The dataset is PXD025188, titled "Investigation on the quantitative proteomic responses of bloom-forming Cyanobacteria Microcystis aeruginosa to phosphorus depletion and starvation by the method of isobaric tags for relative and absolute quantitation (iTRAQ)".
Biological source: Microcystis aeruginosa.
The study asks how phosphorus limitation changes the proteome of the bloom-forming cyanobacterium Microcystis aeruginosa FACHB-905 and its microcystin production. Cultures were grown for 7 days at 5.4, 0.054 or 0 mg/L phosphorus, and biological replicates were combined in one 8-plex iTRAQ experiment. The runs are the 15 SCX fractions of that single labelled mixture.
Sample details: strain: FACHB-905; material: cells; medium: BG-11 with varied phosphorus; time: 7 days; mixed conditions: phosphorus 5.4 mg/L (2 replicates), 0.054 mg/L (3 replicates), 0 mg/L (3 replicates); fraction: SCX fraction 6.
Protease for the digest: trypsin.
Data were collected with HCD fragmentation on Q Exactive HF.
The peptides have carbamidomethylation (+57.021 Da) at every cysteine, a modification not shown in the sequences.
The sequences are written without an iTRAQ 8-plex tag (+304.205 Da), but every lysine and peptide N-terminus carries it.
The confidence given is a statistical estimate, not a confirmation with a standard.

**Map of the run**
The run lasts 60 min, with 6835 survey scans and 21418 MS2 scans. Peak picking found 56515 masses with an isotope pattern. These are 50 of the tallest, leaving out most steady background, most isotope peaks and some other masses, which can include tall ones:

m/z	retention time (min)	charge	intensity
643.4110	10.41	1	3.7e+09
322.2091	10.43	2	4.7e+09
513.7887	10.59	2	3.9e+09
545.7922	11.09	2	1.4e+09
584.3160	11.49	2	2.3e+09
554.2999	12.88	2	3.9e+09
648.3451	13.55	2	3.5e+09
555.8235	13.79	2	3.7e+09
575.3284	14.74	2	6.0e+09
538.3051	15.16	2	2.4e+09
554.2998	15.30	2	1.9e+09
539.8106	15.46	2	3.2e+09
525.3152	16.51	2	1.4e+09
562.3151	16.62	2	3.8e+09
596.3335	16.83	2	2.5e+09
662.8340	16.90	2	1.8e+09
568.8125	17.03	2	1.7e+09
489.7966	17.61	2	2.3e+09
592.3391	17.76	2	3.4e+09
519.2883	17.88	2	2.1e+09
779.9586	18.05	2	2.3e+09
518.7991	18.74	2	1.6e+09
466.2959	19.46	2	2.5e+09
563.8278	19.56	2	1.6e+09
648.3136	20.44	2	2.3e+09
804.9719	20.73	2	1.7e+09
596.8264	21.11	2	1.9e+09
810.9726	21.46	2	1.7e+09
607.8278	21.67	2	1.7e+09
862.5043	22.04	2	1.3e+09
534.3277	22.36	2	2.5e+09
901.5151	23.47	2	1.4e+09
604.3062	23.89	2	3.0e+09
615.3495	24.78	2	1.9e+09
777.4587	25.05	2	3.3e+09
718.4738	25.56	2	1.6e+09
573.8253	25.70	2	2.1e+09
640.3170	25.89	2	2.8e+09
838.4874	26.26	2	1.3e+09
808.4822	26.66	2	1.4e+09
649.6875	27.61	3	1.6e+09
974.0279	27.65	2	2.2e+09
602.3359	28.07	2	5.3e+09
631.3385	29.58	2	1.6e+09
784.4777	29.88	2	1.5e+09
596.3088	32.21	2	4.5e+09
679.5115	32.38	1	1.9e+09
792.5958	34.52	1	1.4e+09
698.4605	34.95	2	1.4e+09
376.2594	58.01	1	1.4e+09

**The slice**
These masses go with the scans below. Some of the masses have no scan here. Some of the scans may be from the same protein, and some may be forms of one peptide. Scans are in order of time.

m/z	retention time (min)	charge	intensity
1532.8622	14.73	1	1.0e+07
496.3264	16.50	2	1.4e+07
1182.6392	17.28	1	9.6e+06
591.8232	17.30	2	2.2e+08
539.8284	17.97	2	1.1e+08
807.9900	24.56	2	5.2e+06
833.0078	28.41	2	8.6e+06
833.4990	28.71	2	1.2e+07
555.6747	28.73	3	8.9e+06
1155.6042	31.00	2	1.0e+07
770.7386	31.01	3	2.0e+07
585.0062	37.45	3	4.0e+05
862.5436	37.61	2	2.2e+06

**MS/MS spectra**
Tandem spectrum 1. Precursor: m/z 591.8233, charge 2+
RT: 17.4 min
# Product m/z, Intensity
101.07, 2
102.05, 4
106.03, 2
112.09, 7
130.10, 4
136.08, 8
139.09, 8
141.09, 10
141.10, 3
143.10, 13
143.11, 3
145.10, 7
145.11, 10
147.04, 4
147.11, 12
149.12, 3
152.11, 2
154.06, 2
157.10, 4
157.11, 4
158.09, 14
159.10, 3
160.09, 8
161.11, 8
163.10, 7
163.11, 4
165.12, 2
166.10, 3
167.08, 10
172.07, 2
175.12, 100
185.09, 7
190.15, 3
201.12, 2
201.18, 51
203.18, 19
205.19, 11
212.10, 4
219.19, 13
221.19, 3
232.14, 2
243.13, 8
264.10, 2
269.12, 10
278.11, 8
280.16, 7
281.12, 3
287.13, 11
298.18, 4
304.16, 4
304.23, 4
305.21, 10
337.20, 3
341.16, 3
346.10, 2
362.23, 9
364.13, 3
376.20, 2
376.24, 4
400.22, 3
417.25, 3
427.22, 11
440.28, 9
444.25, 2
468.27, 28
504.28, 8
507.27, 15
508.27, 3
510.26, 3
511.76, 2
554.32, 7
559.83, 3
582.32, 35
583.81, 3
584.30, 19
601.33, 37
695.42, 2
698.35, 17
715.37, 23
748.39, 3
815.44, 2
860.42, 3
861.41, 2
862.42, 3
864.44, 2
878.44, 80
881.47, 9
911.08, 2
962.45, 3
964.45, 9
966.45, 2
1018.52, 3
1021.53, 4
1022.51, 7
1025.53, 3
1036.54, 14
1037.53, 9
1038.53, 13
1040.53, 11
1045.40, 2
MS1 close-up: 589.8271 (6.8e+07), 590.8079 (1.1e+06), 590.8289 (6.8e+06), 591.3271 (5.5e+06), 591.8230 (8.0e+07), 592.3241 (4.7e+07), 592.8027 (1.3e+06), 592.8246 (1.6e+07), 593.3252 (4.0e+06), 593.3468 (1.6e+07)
Ranking:
  YNPSLER, 90%
Peak identities: {"y1": 175.12, "y5": 601.33, "b2": 582.32, "b1": 468.27, "y6": 715.37, "y5-NH3": 584.30, "y6-NH3": 698.35, "y1-NH3": 158.09, "int(PSLE)": 427.22, "y2-NH3": 287.13, "a1": 440.28, "y4": 504.28, "immonium Y": 136.08, "immonium R-NH3": 112.09, "int(PSL-H2O)": 280.16, "a2": 554.32, "y1-H2O": 157.11, "int(PSL)": 298.18, "y2": 304.16, "immonium E": 102.05, "y3": 417.25, "y3-NH3": 400.22, "b4-H2O": 748.39}

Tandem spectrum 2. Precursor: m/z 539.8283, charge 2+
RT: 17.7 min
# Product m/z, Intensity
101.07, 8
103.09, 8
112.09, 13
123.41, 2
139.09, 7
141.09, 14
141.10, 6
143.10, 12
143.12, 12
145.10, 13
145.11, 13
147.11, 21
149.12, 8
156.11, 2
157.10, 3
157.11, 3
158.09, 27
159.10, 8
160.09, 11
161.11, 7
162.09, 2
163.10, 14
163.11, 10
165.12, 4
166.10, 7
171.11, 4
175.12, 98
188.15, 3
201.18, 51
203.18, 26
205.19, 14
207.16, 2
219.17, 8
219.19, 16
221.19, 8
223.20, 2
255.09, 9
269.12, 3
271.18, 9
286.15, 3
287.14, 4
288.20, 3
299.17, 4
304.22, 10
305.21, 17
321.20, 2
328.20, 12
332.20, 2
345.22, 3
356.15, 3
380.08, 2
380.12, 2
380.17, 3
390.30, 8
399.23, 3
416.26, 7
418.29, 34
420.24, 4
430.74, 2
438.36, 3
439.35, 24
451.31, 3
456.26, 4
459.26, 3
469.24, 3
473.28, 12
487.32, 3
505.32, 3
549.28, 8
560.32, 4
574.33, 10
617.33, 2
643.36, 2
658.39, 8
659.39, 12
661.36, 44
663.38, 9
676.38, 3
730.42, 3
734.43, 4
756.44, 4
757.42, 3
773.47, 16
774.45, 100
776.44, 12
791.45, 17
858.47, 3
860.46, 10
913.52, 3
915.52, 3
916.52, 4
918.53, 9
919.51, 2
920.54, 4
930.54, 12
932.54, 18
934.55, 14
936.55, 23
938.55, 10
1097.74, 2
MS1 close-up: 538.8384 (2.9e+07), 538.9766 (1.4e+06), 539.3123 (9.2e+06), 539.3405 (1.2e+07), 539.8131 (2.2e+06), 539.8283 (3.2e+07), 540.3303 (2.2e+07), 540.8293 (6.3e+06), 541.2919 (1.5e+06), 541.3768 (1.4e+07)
Ranking:
  LSTGAGIR, 99%
Peak identities: {"y1": 175.12, "y7": 661.36, "b1": 418.29, "y1-NH3": 158.09, "b6": 791.45, "immonium R-NH3": 112.09, "y5": 473.28, "y3-NH3": 328.20, "y6": 574.33, "y2-NH3": 271.18, "a1": 390.30, "y4": 416.26, "b5": 734.43, "y5-NH3": 456.26, "int(GAGI)": 299.17, "int(TGAG)": 287.14, "y4-NH3": 399.23, "b2": 505.32, "b2-H2O": 487.32, "y1-H2O": 157.11, "y2": 288.20, "y3": 345.22}

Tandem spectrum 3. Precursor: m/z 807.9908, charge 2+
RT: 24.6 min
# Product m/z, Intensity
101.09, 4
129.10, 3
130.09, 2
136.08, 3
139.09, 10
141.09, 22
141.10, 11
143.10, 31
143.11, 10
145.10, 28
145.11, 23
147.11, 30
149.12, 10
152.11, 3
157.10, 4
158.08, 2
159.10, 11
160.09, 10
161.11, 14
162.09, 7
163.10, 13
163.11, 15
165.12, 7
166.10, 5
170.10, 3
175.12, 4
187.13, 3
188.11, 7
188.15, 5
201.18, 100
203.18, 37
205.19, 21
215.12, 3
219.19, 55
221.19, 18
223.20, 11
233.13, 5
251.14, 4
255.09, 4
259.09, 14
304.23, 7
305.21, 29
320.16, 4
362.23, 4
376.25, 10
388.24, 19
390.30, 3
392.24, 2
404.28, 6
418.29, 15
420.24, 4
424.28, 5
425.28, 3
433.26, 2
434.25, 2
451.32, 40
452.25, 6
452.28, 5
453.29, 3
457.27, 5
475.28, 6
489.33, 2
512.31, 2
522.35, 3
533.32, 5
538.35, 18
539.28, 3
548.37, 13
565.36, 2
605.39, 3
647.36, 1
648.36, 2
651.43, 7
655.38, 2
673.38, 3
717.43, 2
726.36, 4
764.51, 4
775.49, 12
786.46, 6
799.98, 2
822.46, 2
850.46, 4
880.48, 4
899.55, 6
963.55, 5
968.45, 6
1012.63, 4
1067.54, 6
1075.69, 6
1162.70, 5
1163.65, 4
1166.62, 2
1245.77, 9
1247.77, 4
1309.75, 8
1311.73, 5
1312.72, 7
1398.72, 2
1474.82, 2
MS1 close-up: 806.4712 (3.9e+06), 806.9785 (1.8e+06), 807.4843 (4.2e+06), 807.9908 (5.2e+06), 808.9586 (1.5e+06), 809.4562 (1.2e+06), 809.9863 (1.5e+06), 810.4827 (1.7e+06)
Ranking:
  M(+15.99)SPTLLISK via the M+1 peak, 75%
Peak identities: {"y1": 451.32, "tag ion": 305.21, "y2": 538.35, "precursor-CH4SO 2+": 775.49, "y3": 651.43, "b1": 452.25, "b5-CH4SO": 786.46, "y7": 1075.69, "b2-CH4SO": 475.28, "b6": 963.55, "y4": 764.51, "b8": 1163.65, "b7-CH4SO": 1012.63, "b5": 850.46, "b2": 539.28, "b4-CH4SO": 673.38, "a5": 822.46}

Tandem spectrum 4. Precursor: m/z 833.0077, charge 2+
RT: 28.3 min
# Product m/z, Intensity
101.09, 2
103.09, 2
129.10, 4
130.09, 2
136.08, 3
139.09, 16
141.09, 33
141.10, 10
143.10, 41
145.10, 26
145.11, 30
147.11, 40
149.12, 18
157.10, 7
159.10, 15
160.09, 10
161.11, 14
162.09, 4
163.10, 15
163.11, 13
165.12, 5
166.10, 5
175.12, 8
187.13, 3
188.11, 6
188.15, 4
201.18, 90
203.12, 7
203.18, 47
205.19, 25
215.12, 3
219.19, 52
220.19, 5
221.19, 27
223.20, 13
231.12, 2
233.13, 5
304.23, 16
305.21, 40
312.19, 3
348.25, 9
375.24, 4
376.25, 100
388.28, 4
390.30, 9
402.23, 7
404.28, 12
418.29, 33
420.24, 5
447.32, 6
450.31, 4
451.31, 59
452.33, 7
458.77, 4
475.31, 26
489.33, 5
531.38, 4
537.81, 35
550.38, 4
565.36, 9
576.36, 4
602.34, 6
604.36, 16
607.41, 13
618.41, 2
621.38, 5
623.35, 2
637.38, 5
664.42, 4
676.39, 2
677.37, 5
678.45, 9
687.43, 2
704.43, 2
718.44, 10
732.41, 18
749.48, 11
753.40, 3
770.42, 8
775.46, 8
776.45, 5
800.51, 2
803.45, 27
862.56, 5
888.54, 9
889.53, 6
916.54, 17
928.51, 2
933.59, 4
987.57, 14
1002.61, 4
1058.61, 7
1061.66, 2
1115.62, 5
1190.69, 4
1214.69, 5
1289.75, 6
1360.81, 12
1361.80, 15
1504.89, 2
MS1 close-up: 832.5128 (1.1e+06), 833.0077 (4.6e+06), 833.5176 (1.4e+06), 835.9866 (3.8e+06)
Ranking:
  AVEQALAAGVK, 99%
Peak identities: {"b1": 376.25, "y1": 451.31, "tag ion": 305.21, "b5": 803.45, "b2": 475.31, "b4": 732.41, "b6": 916.54, "b3": 604.36, "b7": 987.57, "y3": 607.41, "y5": 749.48, "y4": 678.45, "a1": 348.25, "a6": 888.54, "a5": 775.46, "b8": 1058.61, "a2": 447.32, "y10": 1289.75, "b9": 1115.62, "b10": 1214.69, "y6": 862.56, "y2": 550.38, "y7": 933.59, "y9": 1190.69, "a3": 576.36, "y5 2+": 375.24, "y8": 1061.66}

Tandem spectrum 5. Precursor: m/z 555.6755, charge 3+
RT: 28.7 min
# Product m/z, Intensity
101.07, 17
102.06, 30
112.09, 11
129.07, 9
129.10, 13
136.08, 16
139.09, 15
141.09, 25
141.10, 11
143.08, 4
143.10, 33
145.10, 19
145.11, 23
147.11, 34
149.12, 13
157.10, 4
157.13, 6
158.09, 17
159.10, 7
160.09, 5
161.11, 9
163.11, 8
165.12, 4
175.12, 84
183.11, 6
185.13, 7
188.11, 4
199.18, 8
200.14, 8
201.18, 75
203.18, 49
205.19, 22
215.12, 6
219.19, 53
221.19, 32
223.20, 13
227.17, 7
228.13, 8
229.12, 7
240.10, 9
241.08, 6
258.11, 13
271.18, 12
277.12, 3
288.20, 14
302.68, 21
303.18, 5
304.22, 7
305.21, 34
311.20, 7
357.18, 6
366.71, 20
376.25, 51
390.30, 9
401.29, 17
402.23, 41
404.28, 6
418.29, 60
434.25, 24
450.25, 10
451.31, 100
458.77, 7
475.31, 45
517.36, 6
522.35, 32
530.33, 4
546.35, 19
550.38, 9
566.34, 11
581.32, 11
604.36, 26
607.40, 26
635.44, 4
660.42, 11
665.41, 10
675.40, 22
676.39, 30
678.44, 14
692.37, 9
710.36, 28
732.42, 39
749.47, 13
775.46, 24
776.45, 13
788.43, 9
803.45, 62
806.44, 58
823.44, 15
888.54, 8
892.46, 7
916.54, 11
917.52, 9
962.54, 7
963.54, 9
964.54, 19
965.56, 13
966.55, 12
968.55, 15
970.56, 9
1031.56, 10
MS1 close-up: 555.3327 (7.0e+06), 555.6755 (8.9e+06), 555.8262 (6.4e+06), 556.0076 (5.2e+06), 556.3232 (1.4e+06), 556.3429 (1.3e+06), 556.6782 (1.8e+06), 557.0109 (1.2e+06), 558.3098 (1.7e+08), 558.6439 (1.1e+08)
Same neutral mass as scan 4, in a different charge state and at about the same time. The peaks in common include that scan's b4, b5, b6, y1, y2, y3, y4 and y5.
Ranking:
  AVEQALAAGVK, 99%
Peak identities: {"y1": 451.31, "b5": 803.45, "b1": 376.25, "b2": 475.31, "b4": 732.42, "tag ion": 305.21, "immonium E": 102.06, "b3": 604.36, "y3": 607.40, "immonium Q": 101.07, "y4": 678.44, "y5": 749.47, "b6": 916.54, "b7-NH3": 970.56, "y2": 550.38, "a6": 888.54, "int(AGV)": 228.13, "int(VEQ)": 357.18}

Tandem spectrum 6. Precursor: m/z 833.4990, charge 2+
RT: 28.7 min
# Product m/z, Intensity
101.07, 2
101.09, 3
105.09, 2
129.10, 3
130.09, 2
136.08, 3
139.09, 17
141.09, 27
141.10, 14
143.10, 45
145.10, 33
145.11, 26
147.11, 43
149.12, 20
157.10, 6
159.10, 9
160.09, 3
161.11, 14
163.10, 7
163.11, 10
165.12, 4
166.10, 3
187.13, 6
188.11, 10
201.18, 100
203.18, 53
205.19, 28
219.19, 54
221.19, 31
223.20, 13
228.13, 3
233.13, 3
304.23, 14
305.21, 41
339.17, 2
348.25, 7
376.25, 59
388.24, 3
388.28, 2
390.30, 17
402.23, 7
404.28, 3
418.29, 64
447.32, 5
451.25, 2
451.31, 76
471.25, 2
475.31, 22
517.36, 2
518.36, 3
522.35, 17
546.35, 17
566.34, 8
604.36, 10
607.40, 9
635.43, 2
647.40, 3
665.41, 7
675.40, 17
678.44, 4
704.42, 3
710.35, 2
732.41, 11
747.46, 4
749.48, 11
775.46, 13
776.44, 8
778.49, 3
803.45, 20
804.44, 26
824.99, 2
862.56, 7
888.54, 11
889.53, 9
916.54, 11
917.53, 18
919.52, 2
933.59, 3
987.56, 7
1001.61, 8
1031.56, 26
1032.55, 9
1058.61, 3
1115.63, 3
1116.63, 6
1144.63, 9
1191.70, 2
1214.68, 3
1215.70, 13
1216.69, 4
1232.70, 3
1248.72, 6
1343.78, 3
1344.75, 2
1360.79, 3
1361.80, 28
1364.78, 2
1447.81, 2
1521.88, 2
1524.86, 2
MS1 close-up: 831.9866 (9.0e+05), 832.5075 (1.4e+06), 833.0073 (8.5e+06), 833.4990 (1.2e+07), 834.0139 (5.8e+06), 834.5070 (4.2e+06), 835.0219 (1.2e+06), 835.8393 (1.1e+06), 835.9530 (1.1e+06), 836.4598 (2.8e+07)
Ranking:
  AVEQALAAGVK via the M+1 peak, 90%
Peak identities: {"y1": 451.31, "b1": 376.25, "tag ion": 305.21, "b2": 475.31, "b5": 803.45, "a5": 775.46, "b4": 732.41, "b6": 916.54, "a6": 888.54, "y5": 749.48, "b3": 604.36, "y3": 607.40, "y6": 862.56, "b7": 987.56, "a1": 348.25, "b9 13C": 1116.63, "a2": 447.32, "y4": 678.44, "b10": 1214.68, "int(AGV)": 228.13, "b8": 1058.61, "a4": 704.42, "b9": 1115.63, "y7": 933.59, "immonium Q": 101.07}

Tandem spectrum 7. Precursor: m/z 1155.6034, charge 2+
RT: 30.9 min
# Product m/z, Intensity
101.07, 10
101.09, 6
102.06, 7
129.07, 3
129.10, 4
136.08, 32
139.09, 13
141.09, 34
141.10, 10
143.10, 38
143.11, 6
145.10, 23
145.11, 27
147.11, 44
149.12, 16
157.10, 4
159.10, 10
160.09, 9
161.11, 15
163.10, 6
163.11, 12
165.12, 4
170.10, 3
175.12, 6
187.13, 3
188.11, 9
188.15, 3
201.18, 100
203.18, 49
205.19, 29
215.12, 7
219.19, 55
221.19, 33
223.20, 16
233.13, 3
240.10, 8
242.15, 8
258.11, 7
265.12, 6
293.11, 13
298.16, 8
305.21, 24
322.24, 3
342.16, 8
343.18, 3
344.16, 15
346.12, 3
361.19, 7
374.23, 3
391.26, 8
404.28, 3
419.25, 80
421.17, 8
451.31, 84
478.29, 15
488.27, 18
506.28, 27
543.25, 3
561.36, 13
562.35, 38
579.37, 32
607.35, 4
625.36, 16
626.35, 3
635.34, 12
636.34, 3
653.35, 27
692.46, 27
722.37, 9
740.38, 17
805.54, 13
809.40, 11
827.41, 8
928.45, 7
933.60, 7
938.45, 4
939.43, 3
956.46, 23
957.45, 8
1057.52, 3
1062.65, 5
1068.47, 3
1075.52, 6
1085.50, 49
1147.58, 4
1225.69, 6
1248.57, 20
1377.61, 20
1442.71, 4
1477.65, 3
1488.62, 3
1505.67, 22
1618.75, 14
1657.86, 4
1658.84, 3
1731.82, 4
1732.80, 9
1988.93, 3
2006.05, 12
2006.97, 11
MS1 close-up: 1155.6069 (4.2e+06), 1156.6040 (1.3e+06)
Ranking:
  NSFSSEEYEQLIQK, 99%
Peak identities: {"y1": 451.31, "b1": 419.25, "b7": 1085.50, "y2-NH3": 562.35, "y2": 579.37, "immonium Y": 136.08, "b2": 506.28, "b3": 653.35, "y3": 692.46, "tag ion": 305.21, "b6": 956.46, "b10": 1505.67, "b9": 1377.61, "b8": 1248.57, "b2-H2O": 488.27, "b4": 740.38, "a3": 625.36, "a2": 478.29, "b11": 1618.75, "int(EY)": 293.11, "y4": 805.54, "y2-H2O": 561.36, "b3-H2O": 635.34, "b5-H2O": 809.40, "immonium Q": 101.07, "b4-H2O": 722.37, "int(EQ-H2O)": 240.10, "a1": 391.26, "int(QL)": 242.15, "b5": 827.41, "int(YEQ)": 421.17, "y5": 933.60, "int(EQ)": 258.11, "immonium E": 102.06, "int(EY-CO)": 265.12, "y7": 1225.69, "y6": 1062.65, "y11": 1657.86, "b6-H2O": 938.45, "b12": 1731.82, "b7-NH3": 1068.47, "b10-NH3": 1488.62, "b6-NH3": 939.43, "b3-NH3": 636.34, "int(SEE)": 346.12}

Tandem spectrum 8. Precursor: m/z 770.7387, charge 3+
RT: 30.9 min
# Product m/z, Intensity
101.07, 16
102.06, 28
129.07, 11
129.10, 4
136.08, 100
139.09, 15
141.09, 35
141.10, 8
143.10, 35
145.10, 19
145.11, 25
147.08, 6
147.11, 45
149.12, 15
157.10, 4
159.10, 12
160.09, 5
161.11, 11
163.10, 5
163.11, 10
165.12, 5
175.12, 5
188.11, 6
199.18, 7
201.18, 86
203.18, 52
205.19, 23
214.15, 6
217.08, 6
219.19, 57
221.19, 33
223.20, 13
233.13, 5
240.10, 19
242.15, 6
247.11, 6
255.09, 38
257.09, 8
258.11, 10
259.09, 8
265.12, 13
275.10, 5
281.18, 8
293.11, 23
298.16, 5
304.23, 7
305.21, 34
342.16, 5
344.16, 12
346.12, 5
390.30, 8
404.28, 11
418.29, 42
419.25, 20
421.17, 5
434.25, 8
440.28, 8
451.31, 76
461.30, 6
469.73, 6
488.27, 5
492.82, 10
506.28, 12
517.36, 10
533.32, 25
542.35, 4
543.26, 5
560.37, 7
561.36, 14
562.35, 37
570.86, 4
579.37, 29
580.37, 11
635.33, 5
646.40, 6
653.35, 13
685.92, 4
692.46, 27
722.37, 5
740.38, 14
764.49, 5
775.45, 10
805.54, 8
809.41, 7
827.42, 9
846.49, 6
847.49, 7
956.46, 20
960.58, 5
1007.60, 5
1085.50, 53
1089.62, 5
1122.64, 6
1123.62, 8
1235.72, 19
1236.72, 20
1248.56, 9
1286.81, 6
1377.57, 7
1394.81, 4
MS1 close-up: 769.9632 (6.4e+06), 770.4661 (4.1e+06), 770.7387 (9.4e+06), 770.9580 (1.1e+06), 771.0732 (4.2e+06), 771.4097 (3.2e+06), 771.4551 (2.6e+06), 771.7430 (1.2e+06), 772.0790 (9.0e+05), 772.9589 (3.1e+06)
Same neutral mass as scan 7, at another charge and at about the same time. Shared peaks include that scan's b5, b6, b7, b8, y1, y2, y3 and y4.
Ranking:
  NSFSSEEYEQLIQK, 99%
Peak identities: {"immonium Y": 136.08, "y1": 451.31, "b7": 1085.50, "y2-NH3": 562.35, "tag ion": 305.21, "y2": 579.37, "immonium E": 102.06, "y3": 692.46, "b6": 956.46, "b1": 419.25, "immonium Q": 101.07, "y2-H2O": 561.36, "b4": 740.38, "b3": 653.35, "b2": 506.28, "b8": 1248.56, "b5": 827.42, "y4": 805.54, "b5-H2O": 809.41, "b4-H2O": 722.37, "b2-H2O": 488.27, "int(SEE)": 346.12}

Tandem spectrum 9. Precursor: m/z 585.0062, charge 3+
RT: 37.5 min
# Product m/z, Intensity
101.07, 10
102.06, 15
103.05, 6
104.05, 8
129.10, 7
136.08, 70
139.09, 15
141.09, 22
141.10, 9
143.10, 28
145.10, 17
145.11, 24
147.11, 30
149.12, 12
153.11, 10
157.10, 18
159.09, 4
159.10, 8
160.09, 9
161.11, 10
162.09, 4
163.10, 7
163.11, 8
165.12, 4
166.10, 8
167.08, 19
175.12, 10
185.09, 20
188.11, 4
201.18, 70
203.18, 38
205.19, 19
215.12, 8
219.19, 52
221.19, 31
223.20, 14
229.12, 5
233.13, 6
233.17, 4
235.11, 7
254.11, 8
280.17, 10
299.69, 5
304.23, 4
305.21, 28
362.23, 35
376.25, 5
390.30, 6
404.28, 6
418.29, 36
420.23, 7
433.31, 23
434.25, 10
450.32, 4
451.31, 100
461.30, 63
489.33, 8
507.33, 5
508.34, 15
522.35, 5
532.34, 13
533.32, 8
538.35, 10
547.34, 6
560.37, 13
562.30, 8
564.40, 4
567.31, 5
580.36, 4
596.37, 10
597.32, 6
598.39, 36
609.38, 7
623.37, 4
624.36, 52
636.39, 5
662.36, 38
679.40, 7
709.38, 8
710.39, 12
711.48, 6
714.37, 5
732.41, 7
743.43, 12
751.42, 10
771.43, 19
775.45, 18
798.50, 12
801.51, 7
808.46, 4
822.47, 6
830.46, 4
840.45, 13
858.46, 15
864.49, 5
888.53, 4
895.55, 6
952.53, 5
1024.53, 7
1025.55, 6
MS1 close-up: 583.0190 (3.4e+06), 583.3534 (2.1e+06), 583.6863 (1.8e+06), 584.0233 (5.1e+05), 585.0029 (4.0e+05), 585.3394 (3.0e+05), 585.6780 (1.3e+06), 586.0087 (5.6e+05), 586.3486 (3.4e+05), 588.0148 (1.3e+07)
Ranking:
  GVYFSPSLFK, 98%
Peak identities: {"y1": 451.31, "immonium Y": 136.08, "b2": 461.30, "b3": 624.36, "y2": 598.39, "b1": 362.23, "tag ion": 305.21, "a2": 433.31, "b4": 771.43, "b5": 858.46, "b5-H2O": 840.45, "a4": 743.43, "y4": 798.50, "a3": 596.37, "b7-H2O": 1024.53, "y5": 895.55, "y2 2+": 299.69, "a5": 830.46}

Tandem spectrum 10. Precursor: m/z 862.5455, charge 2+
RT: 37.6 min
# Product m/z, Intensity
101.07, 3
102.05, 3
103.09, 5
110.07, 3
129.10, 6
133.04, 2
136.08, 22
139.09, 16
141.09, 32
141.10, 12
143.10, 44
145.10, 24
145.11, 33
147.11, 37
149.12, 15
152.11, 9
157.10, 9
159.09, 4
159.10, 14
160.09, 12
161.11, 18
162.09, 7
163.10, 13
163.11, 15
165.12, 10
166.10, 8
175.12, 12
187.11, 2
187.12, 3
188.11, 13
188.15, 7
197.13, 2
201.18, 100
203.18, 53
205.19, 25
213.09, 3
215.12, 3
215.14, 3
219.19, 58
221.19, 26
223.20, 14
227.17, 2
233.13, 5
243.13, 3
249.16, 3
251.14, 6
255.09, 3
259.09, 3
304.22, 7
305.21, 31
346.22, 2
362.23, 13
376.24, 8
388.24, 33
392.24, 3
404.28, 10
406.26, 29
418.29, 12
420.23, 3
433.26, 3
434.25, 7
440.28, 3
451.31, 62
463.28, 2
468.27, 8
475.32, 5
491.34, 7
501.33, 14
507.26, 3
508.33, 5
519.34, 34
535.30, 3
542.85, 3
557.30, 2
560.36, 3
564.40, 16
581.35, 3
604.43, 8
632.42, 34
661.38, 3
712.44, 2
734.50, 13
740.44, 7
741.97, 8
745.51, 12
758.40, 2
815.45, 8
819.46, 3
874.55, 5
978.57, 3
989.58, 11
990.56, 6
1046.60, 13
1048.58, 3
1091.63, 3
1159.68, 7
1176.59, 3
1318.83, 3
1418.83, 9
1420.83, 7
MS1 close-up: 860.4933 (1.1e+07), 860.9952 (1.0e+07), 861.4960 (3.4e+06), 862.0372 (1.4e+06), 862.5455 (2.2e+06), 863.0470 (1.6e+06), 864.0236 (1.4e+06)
Ranking:
  TLLIEN(+0.98)GILK via the M+1 peak, 90%
Peak identities: {"y1": 451.31, "b3": 632.42, "b2": 519.34, "tag ion": 305.21, "b1": 406.26, "y2": 564.40, "b2-H2O": 501.33, "y4": 734.50, "b7": 1046.60, "b4": 745.51, "b6": 989.58, "a3": 604.43, "b8": 1159.68, "a2": 491.34, "b5": 874.55, "y6": 978.57, "immonium E": 102.05}

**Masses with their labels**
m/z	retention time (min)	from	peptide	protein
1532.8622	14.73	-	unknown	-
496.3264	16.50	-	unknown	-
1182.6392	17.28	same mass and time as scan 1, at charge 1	YNPSLER	Putative modulator of DNA gyrase (B0JMA8)
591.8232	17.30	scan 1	YNPSLER	Putative modulator of DNA gyrase (B0JMA8)
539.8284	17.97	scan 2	LSTGAGIR	Putative modulator of DNA gyrase (B0JMA8)
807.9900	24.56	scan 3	M(+15.99)SPTLLISK via the M+1 peak (uncertain)	Putative modulator of DNA gyrase (B0JMA8), if the peptide is right
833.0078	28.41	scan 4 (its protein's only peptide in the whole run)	AVEQALAAGVK	purN (rests on one peptide)
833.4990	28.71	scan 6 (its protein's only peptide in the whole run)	AVEQALAAGVK via the M+1 peak	purN (rests on one peptide)
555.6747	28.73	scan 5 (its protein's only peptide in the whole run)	AVEQALAAGVK	purN (rests on one peptide)
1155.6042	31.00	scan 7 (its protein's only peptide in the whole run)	NSFSSEEYEQLIQK	Transposase (B0JJM4) (rests on one peptide)
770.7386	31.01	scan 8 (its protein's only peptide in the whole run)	NSFSSEEYEQLIQK	Transposase (B0JJM4) (rests on one peptide)
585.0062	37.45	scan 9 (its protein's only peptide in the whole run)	GVYFSPSLFK	Flagellar assembly protein H (B0JL42) (rests on one peptide)
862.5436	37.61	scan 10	TLLIEN(+0.98)GILK via the M+1 peak	Putative modulator of DNA gyrase (B0JMA8)

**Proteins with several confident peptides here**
- Scans 1, 2 and 10: 3 peptides of Putative modulator of DNA gyrase (MAE_33710, B0JMA8). These scans cover residues 16-22, 72-79 and 333-342 of its 489 residues. Scan 3 may belong here too.